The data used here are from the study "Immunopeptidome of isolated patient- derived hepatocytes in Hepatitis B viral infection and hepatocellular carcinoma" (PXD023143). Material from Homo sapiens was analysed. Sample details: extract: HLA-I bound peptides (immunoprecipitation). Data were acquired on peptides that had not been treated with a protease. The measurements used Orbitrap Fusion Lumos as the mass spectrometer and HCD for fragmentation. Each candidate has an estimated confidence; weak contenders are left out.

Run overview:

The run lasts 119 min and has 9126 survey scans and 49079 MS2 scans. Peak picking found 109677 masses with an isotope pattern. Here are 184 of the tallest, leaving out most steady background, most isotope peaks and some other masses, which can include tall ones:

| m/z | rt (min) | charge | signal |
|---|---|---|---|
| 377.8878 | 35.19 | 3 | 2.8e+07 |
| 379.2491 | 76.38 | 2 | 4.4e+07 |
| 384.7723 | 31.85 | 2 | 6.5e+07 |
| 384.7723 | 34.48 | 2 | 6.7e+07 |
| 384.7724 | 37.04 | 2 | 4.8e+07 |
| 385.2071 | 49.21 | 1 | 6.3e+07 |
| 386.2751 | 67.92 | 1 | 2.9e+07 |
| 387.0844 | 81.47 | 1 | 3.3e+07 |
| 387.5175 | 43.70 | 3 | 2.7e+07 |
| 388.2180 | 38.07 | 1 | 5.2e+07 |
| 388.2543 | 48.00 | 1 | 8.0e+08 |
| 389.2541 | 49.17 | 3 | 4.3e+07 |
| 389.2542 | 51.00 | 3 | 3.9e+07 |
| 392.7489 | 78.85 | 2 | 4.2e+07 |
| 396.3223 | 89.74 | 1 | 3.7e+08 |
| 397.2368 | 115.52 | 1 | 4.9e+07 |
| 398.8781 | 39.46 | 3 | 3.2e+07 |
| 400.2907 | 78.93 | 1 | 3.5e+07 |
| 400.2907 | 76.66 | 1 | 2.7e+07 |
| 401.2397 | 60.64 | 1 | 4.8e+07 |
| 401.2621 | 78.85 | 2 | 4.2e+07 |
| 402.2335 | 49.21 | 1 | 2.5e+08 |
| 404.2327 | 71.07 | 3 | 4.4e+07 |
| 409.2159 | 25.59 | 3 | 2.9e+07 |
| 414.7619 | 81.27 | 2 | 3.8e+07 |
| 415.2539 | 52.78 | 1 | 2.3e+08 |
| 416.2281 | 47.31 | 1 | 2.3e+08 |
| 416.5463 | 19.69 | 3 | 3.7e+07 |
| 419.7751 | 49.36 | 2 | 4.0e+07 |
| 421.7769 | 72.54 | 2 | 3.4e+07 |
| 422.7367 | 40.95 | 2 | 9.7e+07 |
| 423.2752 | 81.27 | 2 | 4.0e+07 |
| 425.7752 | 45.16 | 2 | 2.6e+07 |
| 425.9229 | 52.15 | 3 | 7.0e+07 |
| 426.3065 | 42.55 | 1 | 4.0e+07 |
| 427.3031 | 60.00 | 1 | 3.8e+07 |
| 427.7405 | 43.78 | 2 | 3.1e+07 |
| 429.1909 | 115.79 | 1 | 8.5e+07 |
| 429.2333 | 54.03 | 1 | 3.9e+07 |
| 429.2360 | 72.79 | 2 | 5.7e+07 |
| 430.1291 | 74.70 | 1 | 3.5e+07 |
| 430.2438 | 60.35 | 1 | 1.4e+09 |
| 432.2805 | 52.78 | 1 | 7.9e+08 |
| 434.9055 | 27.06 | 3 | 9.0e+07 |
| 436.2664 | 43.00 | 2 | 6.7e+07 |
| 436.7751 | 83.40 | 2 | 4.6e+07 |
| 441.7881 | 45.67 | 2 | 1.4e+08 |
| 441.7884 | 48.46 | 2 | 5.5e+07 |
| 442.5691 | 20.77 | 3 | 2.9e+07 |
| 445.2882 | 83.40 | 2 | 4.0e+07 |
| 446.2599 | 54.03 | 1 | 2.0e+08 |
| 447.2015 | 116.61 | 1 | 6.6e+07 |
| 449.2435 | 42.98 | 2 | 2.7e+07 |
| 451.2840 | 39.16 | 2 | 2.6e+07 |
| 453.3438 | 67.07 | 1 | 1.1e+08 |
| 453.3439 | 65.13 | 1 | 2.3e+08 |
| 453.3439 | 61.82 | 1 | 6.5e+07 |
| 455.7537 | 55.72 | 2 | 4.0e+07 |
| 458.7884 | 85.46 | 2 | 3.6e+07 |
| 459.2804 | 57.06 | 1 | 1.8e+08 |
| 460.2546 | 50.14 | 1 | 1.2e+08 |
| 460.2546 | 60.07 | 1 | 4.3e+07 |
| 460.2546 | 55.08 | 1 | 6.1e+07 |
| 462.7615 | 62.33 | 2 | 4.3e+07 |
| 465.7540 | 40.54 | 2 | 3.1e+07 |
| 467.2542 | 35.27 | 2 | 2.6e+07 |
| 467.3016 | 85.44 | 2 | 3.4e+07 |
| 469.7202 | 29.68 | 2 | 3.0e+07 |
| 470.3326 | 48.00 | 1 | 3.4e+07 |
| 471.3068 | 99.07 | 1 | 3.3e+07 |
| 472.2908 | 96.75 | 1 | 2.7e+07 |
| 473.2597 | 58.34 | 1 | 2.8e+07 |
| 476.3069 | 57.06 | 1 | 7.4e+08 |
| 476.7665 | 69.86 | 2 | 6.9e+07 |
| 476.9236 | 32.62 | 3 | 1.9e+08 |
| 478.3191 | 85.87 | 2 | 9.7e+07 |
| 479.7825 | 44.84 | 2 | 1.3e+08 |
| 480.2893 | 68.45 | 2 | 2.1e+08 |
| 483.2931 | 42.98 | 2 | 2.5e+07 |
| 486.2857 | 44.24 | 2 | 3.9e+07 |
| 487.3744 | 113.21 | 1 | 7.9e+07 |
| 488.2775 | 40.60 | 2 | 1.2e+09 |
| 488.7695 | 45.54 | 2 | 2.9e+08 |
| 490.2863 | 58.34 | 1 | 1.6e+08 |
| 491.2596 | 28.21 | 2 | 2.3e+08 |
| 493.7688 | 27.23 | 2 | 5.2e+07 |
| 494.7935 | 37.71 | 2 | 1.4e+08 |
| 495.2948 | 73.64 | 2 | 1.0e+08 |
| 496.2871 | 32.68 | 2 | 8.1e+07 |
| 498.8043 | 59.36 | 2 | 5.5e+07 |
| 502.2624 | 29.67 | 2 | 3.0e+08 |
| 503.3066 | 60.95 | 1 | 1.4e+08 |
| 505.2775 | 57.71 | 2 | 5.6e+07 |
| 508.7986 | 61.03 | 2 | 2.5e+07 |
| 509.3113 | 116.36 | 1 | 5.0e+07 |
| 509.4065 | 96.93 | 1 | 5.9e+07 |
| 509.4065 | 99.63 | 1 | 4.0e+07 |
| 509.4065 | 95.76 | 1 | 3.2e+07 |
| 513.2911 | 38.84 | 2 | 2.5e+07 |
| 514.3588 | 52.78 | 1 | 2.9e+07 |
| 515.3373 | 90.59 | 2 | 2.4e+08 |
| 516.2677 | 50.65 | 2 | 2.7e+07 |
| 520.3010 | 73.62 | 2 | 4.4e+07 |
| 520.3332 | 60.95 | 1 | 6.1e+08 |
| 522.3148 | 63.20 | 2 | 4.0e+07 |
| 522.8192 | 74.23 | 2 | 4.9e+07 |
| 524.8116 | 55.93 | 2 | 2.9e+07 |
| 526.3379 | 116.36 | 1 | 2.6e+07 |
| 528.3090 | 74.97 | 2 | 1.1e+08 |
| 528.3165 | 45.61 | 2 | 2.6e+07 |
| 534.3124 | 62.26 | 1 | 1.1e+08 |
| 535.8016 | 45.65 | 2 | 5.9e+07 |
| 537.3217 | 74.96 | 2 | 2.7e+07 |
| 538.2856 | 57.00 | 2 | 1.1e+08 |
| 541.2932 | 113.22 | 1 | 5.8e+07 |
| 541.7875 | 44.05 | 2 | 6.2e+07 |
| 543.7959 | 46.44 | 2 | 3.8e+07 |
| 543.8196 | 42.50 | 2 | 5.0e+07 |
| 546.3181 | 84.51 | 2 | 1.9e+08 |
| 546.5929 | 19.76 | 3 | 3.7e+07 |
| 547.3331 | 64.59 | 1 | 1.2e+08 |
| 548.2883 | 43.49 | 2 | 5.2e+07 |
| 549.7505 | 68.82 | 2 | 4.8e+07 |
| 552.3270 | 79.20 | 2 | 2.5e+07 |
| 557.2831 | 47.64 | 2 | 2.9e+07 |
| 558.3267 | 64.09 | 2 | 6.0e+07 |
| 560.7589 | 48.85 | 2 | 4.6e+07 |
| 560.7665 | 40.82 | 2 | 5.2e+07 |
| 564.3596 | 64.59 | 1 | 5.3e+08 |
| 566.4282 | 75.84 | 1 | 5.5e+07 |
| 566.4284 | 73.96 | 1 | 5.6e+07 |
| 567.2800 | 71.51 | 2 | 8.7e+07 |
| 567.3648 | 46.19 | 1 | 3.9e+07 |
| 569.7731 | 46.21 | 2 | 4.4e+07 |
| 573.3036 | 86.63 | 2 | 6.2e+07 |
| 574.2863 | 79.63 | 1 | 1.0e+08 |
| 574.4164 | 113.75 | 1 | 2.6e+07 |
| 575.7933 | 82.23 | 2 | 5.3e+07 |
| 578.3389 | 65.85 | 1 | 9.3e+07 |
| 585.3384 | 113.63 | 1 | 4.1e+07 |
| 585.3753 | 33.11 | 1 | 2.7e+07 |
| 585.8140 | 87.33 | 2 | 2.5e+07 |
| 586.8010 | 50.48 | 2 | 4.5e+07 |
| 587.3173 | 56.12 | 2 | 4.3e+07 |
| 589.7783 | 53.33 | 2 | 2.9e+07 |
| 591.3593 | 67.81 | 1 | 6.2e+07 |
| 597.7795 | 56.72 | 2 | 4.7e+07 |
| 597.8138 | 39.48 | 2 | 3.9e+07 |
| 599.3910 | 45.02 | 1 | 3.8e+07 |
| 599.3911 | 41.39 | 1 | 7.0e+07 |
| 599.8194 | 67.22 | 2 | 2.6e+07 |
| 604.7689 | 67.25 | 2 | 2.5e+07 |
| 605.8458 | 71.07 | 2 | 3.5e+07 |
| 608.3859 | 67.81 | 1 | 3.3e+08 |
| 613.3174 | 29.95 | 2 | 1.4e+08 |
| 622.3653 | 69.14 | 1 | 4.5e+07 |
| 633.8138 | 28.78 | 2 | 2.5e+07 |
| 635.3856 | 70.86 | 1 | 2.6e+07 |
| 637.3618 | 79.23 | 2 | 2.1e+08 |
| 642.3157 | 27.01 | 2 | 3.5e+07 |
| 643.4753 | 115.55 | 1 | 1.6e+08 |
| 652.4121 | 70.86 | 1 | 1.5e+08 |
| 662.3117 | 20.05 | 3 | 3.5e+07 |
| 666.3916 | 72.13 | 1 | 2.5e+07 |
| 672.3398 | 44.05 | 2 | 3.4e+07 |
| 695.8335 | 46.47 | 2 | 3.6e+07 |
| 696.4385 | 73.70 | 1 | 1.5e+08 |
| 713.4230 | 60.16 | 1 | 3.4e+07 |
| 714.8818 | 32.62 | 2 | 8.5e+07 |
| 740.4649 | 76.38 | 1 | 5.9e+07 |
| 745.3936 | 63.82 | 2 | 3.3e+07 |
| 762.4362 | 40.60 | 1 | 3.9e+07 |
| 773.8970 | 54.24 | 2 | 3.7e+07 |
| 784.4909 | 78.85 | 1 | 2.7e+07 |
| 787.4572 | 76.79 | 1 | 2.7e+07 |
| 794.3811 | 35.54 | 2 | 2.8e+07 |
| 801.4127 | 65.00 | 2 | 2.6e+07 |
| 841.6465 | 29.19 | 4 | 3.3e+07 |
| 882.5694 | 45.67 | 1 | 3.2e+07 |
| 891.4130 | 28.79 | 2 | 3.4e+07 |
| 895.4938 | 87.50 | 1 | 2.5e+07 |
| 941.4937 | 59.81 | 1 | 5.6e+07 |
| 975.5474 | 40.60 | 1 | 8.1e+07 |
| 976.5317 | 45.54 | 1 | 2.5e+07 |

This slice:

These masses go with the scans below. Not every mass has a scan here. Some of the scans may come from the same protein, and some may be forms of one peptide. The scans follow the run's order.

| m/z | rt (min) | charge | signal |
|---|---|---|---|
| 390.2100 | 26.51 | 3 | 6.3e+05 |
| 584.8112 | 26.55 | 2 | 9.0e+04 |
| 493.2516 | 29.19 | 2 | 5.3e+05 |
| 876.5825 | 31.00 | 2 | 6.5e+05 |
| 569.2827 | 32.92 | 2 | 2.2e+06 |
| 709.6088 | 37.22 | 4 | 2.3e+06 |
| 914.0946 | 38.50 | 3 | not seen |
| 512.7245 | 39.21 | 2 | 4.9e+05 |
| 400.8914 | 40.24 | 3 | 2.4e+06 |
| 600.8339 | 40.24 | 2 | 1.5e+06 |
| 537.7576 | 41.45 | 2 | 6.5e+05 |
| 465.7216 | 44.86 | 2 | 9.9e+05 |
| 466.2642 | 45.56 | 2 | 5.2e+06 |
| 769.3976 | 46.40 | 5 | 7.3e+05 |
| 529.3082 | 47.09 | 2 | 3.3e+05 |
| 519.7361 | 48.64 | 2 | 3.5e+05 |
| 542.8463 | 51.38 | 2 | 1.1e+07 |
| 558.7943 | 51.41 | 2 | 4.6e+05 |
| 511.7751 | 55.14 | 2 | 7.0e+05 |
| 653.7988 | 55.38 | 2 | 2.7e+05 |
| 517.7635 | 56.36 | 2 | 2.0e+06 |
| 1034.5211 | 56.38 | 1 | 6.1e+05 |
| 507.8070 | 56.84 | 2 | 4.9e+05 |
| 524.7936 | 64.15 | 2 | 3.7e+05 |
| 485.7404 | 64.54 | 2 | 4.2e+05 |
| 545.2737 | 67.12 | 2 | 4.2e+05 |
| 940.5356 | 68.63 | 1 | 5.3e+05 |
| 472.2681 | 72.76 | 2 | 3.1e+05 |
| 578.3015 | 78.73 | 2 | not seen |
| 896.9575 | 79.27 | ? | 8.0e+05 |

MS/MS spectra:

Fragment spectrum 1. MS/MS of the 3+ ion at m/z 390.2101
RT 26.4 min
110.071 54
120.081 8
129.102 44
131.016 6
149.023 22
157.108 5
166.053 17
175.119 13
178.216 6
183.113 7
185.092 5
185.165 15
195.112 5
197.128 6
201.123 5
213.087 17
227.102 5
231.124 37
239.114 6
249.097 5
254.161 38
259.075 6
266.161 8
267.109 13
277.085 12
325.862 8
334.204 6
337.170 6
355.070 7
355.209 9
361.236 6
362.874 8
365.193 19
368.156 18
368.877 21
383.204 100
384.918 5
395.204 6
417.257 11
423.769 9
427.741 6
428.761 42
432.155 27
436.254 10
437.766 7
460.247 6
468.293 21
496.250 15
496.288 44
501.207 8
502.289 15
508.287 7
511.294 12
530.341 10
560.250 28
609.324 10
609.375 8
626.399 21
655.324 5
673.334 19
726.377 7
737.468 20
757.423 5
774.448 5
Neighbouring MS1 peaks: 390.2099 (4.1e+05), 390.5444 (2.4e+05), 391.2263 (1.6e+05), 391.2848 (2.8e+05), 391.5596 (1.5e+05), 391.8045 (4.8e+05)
Suggested sequence: RPEILKHEM[+15.9949]
Confidence: confident, 99%
Also possible: n/a
Marked peaks:
b3: 383.204
immonium H: 110.071
b4: 496.288
b7-18^2: 428.761
b2: 254.161
y4: 560.250
y3: 432.155
parent-64^3: 368.877
a4: 468.293
b6: 737.468
y5: 673.334
b3-18: 365.193
y3-64: 368.156
y1: 166.053
y4-64: 496.250
b8^2: 502.289
HE internal: 267.109
y2-18: 277.085
a3: 355.209
b5: 609.375
KH internal: 266.161
b7^2: 437.766
LKHE internal: 508.287
HE-28 internal: 239.114
y5^2: 337.170
KHE internal: 395.204
HE-18 internal: 249.097
PE internal: 227.102
y5-18: 655.324

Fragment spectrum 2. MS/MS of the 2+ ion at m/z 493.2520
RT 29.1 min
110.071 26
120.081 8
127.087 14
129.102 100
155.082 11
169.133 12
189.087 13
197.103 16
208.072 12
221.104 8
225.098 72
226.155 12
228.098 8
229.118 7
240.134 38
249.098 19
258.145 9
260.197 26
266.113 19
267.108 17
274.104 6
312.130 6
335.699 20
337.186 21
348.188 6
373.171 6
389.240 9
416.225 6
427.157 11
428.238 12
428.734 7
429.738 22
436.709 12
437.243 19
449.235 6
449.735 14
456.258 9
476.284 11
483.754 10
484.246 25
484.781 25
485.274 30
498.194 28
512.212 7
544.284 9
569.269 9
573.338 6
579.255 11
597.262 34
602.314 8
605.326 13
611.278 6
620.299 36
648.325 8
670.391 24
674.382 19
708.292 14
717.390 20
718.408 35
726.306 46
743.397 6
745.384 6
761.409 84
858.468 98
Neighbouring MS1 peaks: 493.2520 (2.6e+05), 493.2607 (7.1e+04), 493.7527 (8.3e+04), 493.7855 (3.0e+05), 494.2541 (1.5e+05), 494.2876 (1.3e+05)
Suggested sequence: SHSDAVEKL
Confidence: confident, 99%
Also possible: n/a
Marked peaks:
y7: 761.409
b2: 225.098
b7: 726.306
b6: 597.262
b5: 498.194
y2: 260.197
immonium H: 110.071
parent-18^2: 484.246
a2: 197.103
y8^2: 449.735
b7-18: 708.292
b4: 427.157
b6-18: 579.255
a6: 569.269
y3: 389.240
b3: 312.130
SDA internal: 274.104
SDAV internal: 373.171
y7-18: 743.397

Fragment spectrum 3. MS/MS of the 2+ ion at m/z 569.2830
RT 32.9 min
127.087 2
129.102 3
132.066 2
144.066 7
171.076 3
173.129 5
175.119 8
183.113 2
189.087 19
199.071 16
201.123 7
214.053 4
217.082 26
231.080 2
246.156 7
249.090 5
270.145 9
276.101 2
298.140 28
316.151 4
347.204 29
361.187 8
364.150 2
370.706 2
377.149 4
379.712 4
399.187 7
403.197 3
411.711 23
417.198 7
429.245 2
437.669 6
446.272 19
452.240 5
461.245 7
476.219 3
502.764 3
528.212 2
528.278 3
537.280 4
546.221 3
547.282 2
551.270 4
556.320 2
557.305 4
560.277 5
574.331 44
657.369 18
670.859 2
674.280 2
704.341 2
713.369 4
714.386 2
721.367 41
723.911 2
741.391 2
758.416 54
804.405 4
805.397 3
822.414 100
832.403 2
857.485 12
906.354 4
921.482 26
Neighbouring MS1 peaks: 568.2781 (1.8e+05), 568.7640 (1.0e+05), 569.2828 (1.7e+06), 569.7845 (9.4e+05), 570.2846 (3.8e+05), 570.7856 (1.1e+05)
Suggested sequence: DTVTM[+15.9949]QVTAR
Confidence: confident, 99%
Also possible: n/a
Marked peaks:
y7: 822.414
y7-64: 758.416
y5: 574.331
y6: 721.367
y3: 347.204
b3-18: 298.140
y8: 921.482
b2: 217.082
y7^2: 411.711
y4: 446.272
a2: 189.087
y6-64: 657.369
b2-18: 199.071
y8-64: 857.485
y6^2: 361.187
y1: 175.119
b4-18: 399.187
y2: 246.156
y8^2: 461.245
TV internal: 201.123
b4: 417.198
y8-18^2: 452.240
TM[+15.9949] internal: 249.090
TV-28 internal: 173.129
parent-18^2: 560.277
y7-18: 804.405
TM[+15.9949]Q internal: 377.149
b3: 316.151
y5-17: 557.305
y7-64^2: 379.712
parent-64^2: 537.280
y9-18^2: 502.764
y7-17^2: 403.197
VTM[+15.9949]Q internal: 476.219
b5-18: 546.221
y6-17: 704.341
y4-17: 429.245
M[+15.9949]Q internal: 276.101
y5-18: 556.320
b6-18: 674.280
TV-18 internal: 183.113
TM[+15.9949]-18 internal: 231.080

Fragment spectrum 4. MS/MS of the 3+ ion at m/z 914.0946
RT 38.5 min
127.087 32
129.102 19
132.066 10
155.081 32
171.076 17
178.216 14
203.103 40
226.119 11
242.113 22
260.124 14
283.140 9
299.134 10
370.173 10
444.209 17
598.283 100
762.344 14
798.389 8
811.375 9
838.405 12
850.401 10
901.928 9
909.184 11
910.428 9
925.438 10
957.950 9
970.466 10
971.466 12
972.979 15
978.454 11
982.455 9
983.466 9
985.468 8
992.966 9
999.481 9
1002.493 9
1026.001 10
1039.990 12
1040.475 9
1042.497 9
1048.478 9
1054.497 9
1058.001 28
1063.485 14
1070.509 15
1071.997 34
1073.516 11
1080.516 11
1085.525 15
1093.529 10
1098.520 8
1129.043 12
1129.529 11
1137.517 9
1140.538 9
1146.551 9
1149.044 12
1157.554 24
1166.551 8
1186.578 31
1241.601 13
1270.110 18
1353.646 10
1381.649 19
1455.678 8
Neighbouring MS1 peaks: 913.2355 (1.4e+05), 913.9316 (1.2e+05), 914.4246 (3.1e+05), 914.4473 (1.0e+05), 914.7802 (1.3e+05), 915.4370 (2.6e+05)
Suggested sequence: unknown

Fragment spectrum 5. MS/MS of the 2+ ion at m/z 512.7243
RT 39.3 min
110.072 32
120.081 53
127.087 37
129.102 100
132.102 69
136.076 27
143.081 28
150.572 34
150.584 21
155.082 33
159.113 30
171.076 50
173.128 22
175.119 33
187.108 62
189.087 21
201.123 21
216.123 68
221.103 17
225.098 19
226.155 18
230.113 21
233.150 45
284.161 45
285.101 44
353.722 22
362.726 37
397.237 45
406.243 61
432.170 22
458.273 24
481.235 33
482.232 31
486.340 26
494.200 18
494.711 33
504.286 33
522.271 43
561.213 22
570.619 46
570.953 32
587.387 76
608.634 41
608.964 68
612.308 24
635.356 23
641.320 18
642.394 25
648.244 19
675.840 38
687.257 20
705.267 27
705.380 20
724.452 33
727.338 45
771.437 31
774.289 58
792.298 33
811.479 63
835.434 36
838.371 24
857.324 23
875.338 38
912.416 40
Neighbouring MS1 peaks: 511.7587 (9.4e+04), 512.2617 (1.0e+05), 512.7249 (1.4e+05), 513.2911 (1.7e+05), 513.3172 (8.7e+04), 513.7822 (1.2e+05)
Suggested sequence: M[+15.9949]HFESGSTL
Confidence: confident, 99%
Also possible: n/a
Marked peaks:
y1: 132.102
b7-18: 774.289
immonium F: 120.081
y2: 233.150
b2: 285.101
b8-18: 875.338
b7: 792.298
immonium H: 110.072
b6: 705.267
b3: 432.170
b4: 561.213
b6-18: 687.257
b5: 648.244
b2-64: 221.103

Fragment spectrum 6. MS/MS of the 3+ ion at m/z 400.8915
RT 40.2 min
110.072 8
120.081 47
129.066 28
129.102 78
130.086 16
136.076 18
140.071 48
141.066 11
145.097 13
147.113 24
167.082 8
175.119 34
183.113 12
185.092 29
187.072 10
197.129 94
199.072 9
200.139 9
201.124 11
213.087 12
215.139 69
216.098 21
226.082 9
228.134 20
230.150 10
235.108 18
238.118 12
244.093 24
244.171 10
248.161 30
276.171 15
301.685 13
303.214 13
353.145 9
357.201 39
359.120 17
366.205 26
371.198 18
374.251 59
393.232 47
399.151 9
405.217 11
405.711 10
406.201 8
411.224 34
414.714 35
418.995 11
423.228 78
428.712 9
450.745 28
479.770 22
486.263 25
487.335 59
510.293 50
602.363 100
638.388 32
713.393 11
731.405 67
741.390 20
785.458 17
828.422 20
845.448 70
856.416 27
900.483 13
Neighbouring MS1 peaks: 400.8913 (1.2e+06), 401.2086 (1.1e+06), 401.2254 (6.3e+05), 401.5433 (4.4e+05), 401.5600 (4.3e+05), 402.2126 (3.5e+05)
Suggested sequence: EIINEDIAKR
Confidence: confident, 99%
Also possible: n/a
Marked peaks:
y5: 602.363
y7^2: 423.228
y7: 845.448
a2: 215.139
y6: 731.405
y4: 487.335
y3: 374.251
y6-18^2: 357.201
y7-17^2: 414.714
y1: 175.119
y6^2: 366.205
NE internal: 244.093
y8^2: 479.770
NE-28 internal: 216.098
IN internal: 228.134
y7-17: 828.422
NED internal: 359.120
y2: 303.214
y5^2: 301.685
y6-18: 713.393
y4^2: 244.171
AK internal: 200.139
NE-18 internal: 226.082
Apparently also in the isolation window: ETADFKVYTK (3+, m/z 401.21): y1 147.113, y2 248.161, y3 411.224, y4 510.293, y5 638.388, y6 785.458, y7 900.483

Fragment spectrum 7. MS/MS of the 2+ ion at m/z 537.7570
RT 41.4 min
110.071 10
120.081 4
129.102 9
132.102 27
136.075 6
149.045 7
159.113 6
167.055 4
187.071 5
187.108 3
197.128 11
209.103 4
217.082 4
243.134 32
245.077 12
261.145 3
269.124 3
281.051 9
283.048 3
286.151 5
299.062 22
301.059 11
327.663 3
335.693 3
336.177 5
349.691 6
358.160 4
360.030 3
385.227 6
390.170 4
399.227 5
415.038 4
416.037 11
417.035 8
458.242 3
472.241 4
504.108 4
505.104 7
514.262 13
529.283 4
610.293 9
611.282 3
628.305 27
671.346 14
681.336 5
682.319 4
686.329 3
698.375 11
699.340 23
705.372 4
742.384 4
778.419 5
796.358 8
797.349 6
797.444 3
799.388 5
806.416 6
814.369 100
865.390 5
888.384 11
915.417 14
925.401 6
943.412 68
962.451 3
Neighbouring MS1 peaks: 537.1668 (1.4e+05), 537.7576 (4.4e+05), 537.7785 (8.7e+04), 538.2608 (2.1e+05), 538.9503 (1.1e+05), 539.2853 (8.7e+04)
Suggested sequence: ERIDNADEL
Confidence: confident, 99%
Also possible: n/a
Marked peaks:
b7: 814.369
b8: 943.412
y2-18: 243.134
b5: 628.305
y1: 132.102
b6: 699.340
a8: 915.417
a6: 671.346
b4: 514.262
DE internal: 245.077
b5-18: 610.293
b7-18: 796.358
b8-18: 925.401
b7-17: 797.349
b6-18: 681.336
AD internal: 187.071
b2: 286.151
DE-28 internal: 217.082
b6-17: 682.319
y3-18: 358.160
b5-17: 611.282
b2-17: 269.124
y2: 261.145

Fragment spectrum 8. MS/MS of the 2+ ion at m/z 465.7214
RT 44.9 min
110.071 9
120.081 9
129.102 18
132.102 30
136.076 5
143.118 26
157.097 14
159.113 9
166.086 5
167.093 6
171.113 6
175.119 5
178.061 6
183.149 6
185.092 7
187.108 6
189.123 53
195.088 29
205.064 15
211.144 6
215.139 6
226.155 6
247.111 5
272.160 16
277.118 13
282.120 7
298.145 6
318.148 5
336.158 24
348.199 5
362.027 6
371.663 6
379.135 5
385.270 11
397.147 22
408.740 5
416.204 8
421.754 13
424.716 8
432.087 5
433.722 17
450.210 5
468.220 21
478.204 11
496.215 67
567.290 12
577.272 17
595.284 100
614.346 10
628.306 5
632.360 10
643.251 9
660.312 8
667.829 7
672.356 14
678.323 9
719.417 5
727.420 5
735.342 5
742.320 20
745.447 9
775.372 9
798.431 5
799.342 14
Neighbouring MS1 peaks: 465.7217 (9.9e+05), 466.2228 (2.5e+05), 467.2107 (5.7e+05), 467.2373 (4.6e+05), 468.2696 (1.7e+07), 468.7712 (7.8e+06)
Suggested sequence: GHSDVVM[+15.9949]GL
Confidence: confident, 99%
Also possible: n/a
Marked peaks:
b6: 595.284
b5: 496.215
y2: 189.123
y1: 132.102
b2: 195.088
y3: 336.158
b4: 397.147
a5: 468.220
b7: 742.320
parent-64^2: 433.722
b6-18: 577.272
y3-64: 272.160
M[+15.9949]G internal: 205.064
b8: 799.342
y7-64: 672.356
a6: 567.290
b5-18: 478.204
b7-64: 678.323
immonium H: 110.071
b3: 282.120
b7^2: 371.663
b6^2: 298.145
y2-18: 171.113
a2: 167.093
b8-64: 735.342
b4-18: 379.135
VM[+15.9949] internal: 247.111
y3-18: 318.148

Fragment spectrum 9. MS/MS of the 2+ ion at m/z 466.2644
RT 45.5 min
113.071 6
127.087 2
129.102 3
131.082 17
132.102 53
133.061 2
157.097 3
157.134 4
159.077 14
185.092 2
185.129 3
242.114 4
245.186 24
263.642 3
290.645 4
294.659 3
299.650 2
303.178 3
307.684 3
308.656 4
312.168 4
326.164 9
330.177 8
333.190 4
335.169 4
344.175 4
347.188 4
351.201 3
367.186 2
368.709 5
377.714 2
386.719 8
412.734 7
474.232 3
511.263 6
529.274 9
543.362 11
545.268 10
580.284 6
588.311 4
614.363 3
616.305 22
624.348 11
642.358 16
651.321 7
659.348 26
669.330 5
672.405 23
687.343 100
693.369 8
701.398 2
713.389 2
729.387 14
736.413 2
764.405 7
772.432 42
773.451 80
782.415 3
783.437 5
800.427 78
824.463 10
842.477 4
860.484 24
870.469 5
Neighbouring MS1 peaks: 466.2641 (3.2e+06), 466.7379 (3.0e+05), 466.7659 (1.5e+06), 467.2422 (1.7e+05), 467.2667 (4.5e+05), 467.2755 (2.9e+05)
Suggested sequence: ASTERAALL
Confidence: confident, 99%
Also possible: n/a
Marked peaks:
b7: 687.343
y7: 773.451
b8: 800.427
y1: 132.102
a8: 772.432
a7: 659.348
y8: 860.484
y2: 245.186
y6: 672.405
b6: 616.305
a2: 131.082
b2: 159.077
y5: 543.362
b5: 545.268
b7-18: 669.330
a6: 588.311
b7-18^2: 335.169
b3-18: 242.114
AL-28 internal: 157.134
b6^2: 308.656
b7^2: 344.175
y8-18: 842.477
b8-18: 782.415
AL internal: 185.129
STER internal: 474.232
b6-18^2: 299.650

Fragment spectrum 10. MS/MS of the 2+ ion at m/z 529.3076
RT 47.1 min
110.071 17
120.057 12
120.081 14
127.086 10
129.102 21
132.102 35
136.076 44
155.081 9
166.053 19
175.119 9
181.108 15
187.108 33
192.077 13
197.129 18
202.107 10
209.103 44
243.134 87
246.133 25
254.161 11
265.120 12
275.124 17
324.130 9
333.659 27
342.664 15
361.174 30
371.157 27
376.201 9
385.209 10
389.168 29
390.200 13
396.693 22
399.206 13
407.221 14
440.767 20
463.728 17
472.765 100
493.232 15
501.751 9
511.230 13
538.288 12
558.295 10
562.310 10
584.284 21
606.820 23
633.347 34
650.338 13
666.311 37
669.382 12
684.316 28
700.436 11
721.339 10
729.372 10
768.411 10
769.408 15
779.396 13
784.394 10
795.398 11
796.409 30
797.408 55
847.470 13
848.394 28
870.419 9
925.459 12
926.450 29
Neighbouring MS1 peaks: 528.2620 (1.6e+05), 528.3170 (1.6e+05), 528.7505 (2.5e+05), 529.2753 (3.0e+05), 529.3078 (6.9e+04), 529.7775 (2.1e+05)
Suggested sequence: IPM[+15.9949]AAVKQAL
Confidence: fairly confident, 90%
Also possible: n/a
Marked peaks:
y9^2: 472.765
y1: 132.102
y9-64^2: 440.767
y8: 847.470
y7: 700.436

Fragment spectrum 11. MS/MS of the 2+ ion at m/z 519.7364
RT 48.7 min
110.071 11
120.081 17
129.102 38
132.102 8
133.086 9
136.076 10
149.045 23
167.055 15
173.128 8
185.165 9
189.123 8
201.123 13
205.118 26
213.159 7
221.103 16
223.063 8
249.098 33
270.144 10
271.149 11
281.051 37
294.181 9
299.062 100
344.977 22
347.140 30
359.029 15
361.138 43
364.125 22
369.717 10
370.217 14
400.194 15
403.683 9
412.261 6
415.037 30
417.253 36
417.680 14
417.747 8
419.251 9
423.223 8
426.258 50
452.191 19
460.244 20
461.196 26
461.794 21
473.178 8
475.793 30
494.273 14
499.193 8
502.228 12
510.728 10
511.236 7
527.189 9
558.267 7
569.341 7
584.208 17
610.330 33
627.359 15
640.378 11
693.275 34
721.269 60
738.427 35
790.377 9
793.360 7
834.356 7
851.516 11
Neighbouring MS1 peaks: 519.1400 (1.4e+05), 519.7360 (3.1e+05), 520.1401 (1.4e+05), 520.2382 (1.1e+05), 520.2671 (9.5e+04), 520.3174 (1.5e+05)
Suggested sequence: [-17.0265]-QHDYGHLSV
Confidence: confident, 99%
Also possible: n/a
Marked peaks:
b6: 721.269
b6^2: 361.138
a6: 693.275
b2: 249.098
b8^2: 461.196
y2: 205.118
b3: 364.125
b8-18^2: 452.191
b5: 584.208
a2: 221.103
b7^2: 417.680
y5-18: 494.273
immonium H: 110.071
parent-18^2: 510.728
immonium Y: 136.076
b4: 527.189
y7: 790.377
HDYG internal: 473.178
a4: 499.193
b7: 834.356

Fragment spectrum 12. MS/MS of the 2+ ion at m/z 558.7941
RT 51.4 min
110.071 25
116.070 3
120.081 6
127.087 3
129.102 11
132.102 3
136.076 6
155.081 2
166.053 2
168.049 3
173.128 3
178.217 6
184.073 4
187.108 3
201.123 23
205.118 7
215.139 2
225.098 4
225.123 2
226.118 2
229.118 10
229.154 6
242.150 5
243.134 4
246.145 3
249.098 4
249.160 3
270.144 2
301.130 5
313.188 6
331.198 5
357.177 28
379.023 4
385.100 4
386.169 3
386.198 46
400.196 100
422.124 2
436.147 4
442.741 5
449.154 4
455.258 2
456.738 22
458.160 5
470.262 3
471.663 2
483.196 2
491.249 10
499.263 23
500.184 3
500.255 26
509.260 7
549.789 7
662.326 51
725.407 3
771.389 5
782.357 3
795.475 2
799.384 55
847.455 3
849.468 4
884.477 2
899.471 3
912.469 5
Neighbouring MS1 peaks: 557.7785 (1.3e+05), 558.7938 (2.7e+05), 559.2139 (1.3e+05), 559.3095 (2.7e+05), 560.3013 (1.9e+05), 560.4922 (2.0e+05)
Suggested sequence: NRLDYHISV
Confidence: confident, 98%
Also possible: n/a
Marked peaks:
b6^2: 400.196
b6: 799.384
b5: 662.326
b8^2: 500.255
immonium H: 110.071
IS internal: 201.123
b4: 499.263
b7^2: 456.738
LD internal: 229.118
b8-18^2: 491.249
parent-18^2: 549.789
y2: 205.118
immonium Y: 136.076
b7: 912.469
a6: 771.389
YH internal: 301.130
IS-28 internal: 173.128
y2-18: 187.108
b6-17: 782.357
a7: 884.477
y4: 455.258

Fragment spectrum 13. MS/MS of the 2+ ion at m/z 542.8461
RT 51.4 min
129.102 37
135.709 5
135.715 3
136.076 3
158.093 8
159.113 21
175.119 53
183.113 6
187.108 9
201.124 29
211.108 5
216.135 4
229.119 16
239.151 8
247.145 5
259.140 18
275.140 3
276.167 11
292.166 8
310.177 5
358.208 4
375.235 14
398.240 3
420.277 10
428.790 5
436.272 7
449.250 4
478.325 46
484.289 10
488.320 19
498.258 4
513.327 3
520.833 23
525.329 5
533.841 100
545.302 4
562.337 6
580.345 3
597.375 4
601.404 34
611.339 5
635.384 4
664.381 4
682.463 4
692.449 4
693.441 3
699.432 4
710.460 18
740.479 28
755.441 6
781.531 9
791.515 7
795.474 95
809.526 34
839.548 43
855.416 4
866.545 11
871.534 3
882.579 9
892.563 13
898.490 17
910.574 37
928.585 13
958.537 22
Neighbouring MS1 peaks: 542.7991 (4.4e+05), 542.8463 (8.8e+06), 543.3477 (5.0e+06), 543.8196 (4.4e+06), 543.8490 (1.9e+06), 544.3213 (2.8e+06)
Suggested sequence: EVVRLLVTR
Confidence: confident, 99%
Also possible: n/a
Marked peaks:
parent-18^2: 533.841
y1: 175.119
y8^2: 478.325
y7-17: 839.548
b8: 910.574
b7: 809.526
y5: 601.404
a2: 201.124
y6-17: 740.479
y4: 488.320
y2-17: 259.140
b6: 710.460
b2: 229.119
y3: 375.235
b8-18: 892.563
y2: 276.167
y7-17^2: 420.277
b4: 484.289
a7: 781.531
a8: 882.579
y1-17: 158.093
b7-18: 791.515
b2-18: 211.108
b3-18: 310.177
y7^2: 428.790
b6-18: 692.449
y3-17: 358.208
b5: 597.375
a6: 682.463
b5-17: 580.345

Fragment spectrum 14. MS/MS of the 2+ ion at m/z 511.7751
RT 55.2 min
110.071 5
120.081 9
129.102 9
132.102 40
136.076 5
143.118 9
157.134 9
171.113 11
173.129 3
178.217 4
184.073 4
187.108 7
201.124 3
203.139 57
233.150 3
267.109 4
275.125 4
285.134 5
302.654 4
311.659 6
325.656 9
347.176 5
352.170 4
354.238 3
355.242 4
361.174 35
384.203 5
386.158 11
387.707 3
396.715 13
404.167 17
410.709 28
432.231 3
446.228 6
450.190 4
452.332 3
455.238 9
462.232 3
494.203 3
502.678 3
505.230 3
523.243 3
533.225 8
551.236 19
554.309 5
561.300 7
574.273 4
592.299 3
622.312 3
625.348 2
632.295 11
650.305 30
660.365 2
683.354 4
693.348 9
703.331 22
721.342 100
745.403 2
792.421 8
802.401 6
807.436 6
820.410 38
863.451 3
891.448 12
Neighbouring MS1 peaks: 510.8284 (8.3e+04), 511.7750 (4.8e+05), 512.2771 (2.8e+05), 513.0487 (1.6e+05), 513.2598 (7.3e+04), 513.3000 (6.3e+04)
Suggested sequence: EHHFVAVAL
Confidence: confident, 99%
Also possible: n/a
Marked peaks:
b6: 721.342
y2: 203.139
y1: 132.102
b7: 820.410
b6^2: 361.174
b5: 650.305
b7^2: 410.709
b6-18: 703.331
b4: 551.236
b3: 404.167
b8: 891.448
b5-18: 632.295
b3-18: 386.158
VA internal: 171.113
immonium F: 120.081
VA-28 internal: 143.118
HFVA internal: 455.238
b5^2: 325.656
a6: 693.348
b4-18: 533.225
a7: 792.421
b8^2: 446.228
b7-18: 802.401
HF internal: 285.134
immonium H: 110.071
HFV internal: 384.203
b6-18^2: 352.170
b2: 267.109
HH internal: 275.125
a5: 622.312
a4: 523.243
a8: 863.451

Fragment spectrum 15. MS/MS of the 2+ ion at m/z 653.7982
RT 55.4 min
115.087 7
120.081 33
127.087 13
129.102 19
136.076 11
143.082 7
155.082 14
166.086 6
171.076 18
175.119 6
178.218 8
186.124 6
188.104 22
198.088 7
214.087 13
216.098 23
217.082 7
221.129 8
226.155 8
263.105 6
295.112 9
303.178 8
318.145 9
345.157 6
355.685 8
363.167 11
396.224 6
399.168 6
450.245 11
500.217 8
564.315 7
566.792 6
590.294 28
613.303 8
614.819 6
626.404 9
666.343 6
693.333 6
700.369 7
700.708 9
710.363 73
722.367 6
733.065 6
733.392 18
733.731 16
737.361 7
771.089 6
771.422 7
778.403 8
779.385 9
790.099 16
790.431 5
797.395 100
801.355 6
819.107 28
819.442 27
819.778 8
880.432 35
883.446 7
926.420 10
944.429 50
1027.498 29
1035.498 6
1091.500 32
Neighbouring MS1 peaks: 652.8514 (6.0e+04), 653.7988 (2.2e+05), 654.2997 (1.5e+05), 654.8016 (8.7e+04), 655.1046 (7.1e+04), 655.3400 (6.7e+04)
Suggested sequence: NTFM[+15.9949]SPYFQR
Confidence: confident, 99%
Also possible: n/a
Marked peaks:
y6: 797.395
y5: 710.363
y7: 944.429
y7-64: 880.432
immonium F: 120.081
y8: 1091.500
y8-64: 1027.498
b2: 216.098
a2: 188.104
b3: 363.167
immonium Y: 136.076
y3: 450.245
y7-18: 926.420
y6-18: 779.385
FM[+15.9949] internal: 295.112
y2: 303.178
y5^2: 355.685
b2-18: 198.088
y1: 175.119
y5-17: 693.333
b3-18: 345.157

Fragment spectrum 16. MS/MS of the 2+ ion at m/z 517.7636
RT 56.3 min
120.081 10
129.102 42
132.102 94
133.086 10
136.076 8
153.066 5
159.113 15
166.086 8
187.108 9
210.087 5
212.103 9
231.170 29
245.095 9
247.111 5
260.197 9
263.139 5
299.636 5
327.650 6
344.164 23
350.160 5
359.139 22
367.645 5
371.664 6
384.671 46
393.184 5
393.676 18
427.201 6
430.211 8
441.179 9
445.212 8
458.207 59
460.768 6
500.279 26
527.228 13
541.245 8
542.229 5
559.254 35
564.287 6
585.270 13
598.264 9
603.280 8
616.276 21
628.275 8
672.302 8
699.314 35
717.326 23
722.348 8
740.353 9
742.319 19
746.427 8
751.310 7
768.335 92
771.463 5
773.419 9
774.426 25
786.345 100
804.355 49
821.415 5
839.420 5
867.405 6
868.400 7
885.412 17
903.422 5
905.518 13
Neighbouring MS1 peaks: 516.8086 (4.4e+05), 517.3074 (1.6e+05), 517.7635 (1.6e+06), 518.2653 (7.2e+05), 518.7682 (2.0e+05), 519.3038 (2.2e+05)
Suggested sequence: NPM[+15.9949]VTGTSVL
Confidence: confident, 98%
Also possible: n/a
Marked peaks:
b8-18: 786.345
y1: 132.102
b4: 458.207
b8: 804.355
b7-18: 699.314
b5: 559.254
y2: 231.170
PM[+15.9949]V internal: 344.164
b7: 717.326
b3: 359.139
b6: 616.276
b9-18: 885.412
SV-28 internal: 159.113
SV internal: 187.108
b2: 212.103
PM[+15.9949] internal: 245.095
b8-64: 740.353
b4-17: 441.179
b6-18: 598.264
a4: 430.211
b5-18: 541.245
PM[+15.9949]VT internal: 445.212
PM[+15.9949]VTGT internal: 603.280
b5-17: 542.229
M[+15.9949]V internal: 247.111
b9: 903.422

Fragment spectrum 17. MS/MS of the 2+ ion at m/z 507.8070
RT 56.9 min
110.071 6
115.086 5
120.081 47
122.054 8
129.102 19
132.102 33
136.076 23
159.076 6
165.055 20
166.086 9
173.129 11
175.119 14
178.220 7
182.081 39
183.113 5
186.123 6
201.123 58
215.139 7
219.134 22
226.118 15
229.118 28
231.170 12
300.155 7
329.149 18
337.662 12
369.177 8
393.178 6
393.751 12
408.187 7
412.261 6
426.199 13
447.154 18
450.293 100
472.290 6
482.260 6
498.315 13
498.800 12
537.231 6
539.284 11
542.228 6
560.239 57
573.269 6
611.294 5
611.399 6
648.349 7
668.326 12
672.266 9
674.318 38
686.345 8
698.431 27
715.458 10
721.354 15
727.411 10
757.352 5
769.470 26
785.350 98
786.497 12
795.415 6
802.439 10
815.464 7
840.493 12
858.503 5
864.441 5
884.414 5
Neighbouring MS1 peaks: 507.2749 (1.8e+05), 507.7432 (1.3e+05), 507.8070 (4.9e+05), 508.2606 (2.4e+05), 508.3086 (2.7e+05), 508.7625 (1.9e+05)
Suggested sequence: DLASIARLR
Confidence: confident, 99%
Also possible: n/a
Marked peaks:
y8^2: 450.293
a2: 201.123
b2: 229.118
y6-17: 698.431
y7-17: 769.470
y1: 175.119
y4-17: 498.315
b8: 840.493
y7^2: 393.751
parent-18^2: 498.800
y7: 786.497
b7: 727.411
y6: 715.458
b4-18: 369.177
b3: 300.155
b5-18: 482.260
y5-17: 611.399

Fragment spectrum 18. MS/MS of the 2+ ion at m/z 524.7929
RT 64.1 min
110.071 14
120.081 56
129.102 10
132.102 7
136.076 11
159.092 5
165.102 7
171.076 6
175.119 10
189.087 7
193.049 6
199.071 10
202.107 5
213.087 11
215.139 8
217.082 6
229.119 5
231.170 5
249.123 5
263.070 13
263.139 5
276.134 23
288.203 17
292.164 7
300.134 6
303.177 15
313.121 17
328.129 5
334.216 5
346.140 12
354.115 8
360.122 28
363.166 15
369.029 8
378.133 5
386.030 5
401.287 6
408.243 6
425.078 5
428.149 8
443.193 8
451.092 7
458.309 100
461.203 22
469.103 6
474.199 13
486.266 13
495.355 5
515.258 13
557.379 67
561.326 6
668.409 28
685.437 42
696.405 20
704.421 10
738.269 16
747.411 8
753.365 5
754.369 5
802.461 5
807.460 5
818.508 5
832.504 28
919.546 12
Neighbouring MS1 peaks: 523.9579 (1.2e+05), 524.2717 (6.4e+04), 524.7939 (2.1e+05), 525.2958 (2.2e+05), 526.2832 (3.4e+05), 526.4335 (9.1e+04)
Suggested sequence: ESFQVGILR
Confidence: confident, 99%
Also possible: n/a
Marked peaks:
y4: 458.309
y5: 557.379
immonium F: 120.081
y6: 685.437
y7: 832.504
y6-17: 668.409
FQ internal: 276.134
y2: 288.203
SFQ internal: 363.166
b4-18: 474.199
b3-18: 346.140
y1: 175.119
b2-18: 199.071
a2: 189.087
y7-17^2: 408.243
b2: 217.082
y3: 401.287

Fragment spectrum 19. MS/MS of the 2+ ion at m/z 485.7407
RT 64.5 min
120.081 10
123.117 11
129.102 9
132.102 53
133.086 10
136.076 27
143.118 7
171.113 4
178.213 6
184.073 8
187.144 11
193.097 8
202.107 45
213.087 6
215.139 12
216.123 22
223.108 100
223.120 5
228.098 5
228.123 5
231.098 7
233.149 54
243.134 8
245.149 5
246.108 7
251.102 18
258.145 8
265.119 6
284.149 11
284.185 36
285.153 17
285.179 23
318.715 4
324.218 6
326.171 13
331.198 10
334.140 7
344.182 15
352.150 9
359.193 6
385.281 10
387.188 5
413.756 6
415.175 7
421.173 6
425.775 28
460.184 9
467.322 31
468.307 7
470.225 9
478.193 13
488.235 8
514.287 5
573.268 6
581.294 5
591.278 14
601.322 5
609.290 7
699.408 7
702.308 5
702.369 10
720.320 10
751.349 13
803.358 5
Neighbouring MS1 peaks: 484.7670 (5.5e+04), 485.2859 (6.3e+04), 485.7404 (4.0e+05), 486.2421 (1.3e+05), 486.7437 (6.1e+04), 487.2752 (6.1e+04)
Suggested sequence: SYTSGLETL
Confidence: fairly confident, 90%
Also possible: n/a
Marked peaks:
a2: 223.108
y2: 233.149
y1: 132.102
immonium Y: 136.076
b2: 251.102
y3-18: 344.182
b6-18: 591.278
b5-18: 478.193
y2-18: 215.139
y7-18: 702.369
b7-18: 720.320
b3: 352.150
SGL internal: 258.145
LE internal: 243.134
GL-28 internal: 143.118
ET internal: 231.098
TSG internal: 246.108
b3-18: 334.140
b6: 609.290
TSGL internal: 359.193
ET-18 internal: 213.087
b4-18: 421.173
YT internal: 265.119
TSG-18 internal: 228.098
y5-18: 514.287
a6: 581.294
SGLE internal: 387.188
y6-18: 601.322
GL internal: 171.113

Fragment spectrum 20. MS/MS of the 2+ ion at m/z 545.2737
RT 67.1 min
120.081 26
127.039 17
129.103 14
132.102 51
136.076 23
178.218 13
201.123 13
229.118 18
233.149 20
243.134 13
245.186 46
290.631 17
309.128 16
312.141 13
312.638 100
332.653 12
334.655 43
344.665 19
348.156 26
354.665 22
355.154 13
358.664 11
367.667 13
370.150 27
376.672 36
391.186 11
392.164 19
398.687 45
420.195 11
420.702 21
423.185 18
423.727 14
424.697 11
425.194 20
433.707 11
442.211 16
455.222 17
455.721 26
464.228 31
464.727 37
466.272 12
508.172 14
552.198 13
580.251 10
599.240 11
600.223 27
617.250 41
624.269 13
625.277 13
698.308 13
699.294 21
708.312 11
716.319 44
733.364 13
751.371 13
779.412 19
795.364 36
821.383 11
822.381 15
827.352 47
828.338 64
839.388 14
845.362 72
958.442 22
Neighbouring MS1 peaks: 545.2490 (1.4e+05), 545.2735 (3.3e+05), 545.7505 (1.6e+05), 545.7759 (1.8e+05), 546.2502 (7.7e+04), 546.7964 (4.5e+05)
Suggested sequence: QHFGM[+15.9949]VELL
Confidence: confident, 99%
Also possible: n/a
Marked peaks:
b7: 845.362
b7-17: 828.338
y1: 132.102
b7-18: 827.352
y2: 245.186
b6: 716.319
b5: 617.250
b5-17: 600.223
immonium F: 120.081
b8: 958.442
b6-17: 699.294
b7^2: 423.185
b5^2: 309.128
b6-18: 698.308
b5-18: 599.240
b6^2: 358.664

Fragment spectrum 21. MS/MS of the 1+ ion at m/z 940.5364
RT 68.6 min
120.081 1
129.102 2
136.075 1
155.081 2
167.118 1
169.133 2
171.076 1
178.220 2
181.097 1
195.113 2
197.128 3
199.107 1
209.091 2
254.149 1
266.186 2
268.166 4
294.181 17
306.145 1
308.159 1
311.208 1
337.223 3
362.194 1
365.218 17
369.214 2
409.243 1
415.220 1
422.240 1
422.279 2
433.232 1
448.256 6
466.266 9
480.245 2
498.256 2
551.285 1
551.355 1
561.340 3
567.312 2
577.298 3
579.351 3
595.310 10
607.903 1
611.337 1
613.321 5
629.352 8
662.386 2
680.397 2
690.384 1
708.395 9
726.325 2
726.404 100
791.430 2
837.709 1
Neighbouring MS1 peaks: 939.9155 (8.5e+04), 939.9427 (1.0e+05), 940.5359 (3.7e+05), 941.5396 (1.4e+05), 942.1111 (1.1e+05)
Suggested sequence: LTPPVATEL
Confidence: confident, 99%
Also possible: n/a
Marked peaks:
y7: 726.404
PPV internal: 294.181
PPVA internal: 365.218
PPVATE internal: 595.310
y7-18: 708.395
PPVAT internal: 466.266
y6: 629.352
PVA internal: 268.166
b6: 579.351
b6-18: 561.340
PV internal: 197.128
PP internal: 195.113
PVAT internal: 369.214
PVATE internal: 498.256
b8-18: 791.430
b7: 680.397
PV-28 internal: 169.133
b7-18: 662.386
b4: 409.243
y6-18: 611.337
a6: 551.355
y4-18: 415.220
PP-28 internal: 167.118
TP internal: 199.107
y3: 362.194
TP-18 internal: 181.097
y4: 433.232

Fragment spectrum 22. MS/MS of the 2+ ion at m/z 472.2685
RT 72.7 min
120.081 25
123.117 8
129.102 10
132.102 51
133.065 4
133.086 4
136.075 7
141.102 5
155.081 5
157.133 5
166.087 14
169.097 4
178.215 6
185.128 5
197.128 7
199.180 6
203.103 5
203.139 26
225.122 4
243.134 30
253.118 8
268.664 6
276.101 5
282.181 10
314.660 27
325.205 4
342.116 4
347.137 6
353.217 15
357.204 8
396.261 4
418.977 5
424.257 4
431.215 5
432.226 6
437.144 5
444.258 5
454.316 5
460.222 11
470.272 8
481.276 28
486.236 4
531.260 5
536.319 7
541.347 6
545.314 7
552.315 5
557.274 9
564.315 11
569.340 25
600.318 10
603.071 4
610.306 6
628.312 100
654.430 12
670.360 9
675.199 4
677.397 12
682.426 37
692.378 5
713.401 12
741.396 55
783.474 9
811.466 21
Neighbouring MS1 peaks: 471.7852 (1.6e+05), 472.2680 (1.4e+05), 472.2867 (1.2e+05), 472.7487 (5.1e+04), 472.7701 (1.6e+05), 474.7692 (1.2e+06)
Suggested sequence: APLAAGM[+15.9949]IAL
Confidence: confident, 99%
Also possible: n/a
Marked peaks:
b7: 628.312
b8: 741.396
y1: 132.102
b6: 481.276
y2: 203.139
b4: 353.217
a8: 713.401
b8-64: 677.397
b7-64: 564.315
a7: 600.318
b3: 282.181
PLAAGM[+15.9949] internal: 557.274
AAGM[+15.9949] internal: 347.137
b7-18: 610.306
y2-18: 185.128
a2: 141.102
AGM[+15.9949] internal: 276.101
b2: 169.097
a5: 396.261
b5: 424.257

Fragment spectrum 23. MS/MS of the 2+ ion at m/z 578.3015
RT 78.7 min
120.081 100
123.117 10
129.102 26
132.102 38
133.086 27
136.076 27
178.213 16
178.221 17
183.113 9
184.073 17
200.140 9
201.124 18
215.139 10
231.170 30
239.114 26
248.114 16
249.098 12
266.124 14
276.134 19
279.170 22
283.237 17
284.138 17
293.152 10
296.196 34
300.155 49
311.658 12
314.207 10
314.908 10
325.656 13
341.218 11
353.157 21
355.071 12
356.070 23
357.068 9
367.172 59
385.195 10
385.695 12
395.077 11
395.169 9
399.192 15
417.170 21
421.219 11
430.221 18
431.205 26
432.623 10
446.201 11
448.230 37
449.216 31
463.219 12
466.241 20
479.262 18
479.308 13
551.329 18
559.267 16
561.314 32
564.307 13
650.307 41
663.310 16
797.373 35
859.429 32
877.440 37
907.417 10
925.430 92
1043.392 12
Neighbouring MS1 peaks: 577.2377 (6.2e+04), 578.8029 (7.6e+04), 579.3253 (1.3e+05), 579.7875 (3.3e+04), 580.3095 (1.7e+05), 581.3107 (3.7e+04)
Suggested sequence: THQPWFQVL
Confidence: confident, 99%
Also possible: n/a
Marked peaks:
immonium F: 120.081
b7: 925.430
b3: 367.172
b5: 650.307
y1: 132.102
b6: 797.373
y2: 231.170
PWF internal: 431.205
b2: 239.114
QPWF internal: 559.267
b6^2: 399.192
b5^2: 325.656
b7^2: 463.219
y3-18: 341.218
b7-18: 907.417

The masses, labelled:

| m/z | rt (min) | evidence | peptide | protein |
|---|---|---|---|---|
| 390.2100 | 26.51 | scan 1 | RPEILKHEM[+15.9949] | AP1B1 |
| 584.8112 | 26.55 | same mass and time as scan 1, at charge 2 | RPEILKHEM[+15.9949] | AP1B1 |
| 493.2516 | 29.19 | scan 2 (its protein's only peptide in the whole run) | SHSDAVEKL | STON2 (rests on one peptide) |
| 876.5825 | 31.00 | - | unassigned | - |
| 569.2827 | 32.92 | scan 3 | DTVTM[+15.9949]QVTAR | COPG1 |
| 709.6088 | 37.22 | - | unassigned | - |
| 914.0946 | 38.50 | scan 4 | unassigned | - |
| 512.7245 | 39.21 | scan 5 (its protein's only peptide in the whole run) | M[+15.9949]HFESGSTL | UCHL3 (rests on one peptide) |
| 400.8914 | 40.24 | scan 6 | EIINEDIAKR | PDIA6 |
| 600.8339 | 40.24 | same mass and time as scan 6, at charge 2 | EIINEDIAKR | PDIA6 |
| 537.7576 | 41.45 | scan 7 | ERIDNADEL | AP1B1 (or a close relative) |
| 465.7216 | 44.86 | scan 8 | GHSDVVM[+15.9949]GL | CTH |
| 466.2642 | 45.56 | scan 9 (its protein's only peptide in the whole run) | ASTERAALL | CLEC4G (rests on one peptide) |
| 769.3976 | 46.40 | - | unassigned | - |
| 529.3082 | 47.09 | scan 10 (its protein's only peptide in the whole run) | IPM[+15.9949]AAVKQAL | BCL2L1 (rests on one peptide) |
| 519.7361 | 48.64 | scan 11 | [-17.0265]-QHDYGHLSV | FADS2 |
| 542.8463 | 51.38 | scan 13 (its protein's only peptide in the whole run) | EVVRLLVTR | TAX1BP3 (rests on one peptide) |
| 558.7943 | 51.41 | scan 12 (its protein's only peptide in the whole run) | NRLDYHISV | ATP5PB (rests on one peptide) |
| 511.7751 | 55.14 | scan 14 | EHHFVAVAL | AASDHPPT |
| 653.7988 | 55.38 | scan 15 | NTFM[+15.9949]SPYFQR | CTH |
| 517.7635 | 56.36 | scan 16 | NPM[+15.9949]VTGTSVL | PSMB4 |
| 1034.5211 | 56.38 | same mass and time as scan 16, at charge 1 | NPM[+15.9949]VTGTSVL | PSMB4 |
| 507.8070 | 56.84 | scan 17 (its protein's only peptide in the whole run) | DLASIARLR | THBS1 (rests on one peptide) |
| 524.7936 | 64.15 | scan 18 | ESFQVGILR | PCSK7 |
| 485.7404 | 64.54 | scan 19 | SYTSGLETL | - |
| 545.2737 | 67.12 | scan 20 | QHFGM[+15.9949]VELL | DST |
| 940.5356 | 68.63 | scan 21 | LTPPVATEL | CCAR2 |
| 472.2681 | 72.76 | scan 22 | APLAAGM[+15.9949]IAL | PCSK7 (or a close relative) |
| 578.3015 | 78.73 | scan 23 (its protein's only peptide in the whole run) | THQPWFQVL | B3GNT7 (rests on one peptide) |
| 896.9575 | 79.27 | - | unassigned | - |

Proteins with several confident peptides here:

- Scans 1 and 7: 2 peptides of AP-1 complex subunit beta-1 (AP1B1, Q10567). These scans cover residues 313-321 and 457-465 of its 949 residues. 1 of the peptides could also come from a close relative.
- Scans 8 and 15: 2 peptides of Cystathionine gamma-lyase (CTH, P32929). These scans cover residues 188-197 and 216-224 of its 405 residues.
- Scans 18 and 22: 2 peptides of Proprotein convertase subtilisin/kexin type 7 (PCSK7, Q16549). These scans cover residues 409-418 and 598-606 of its 785 residues. 1 of the peptides could also come from a close relative.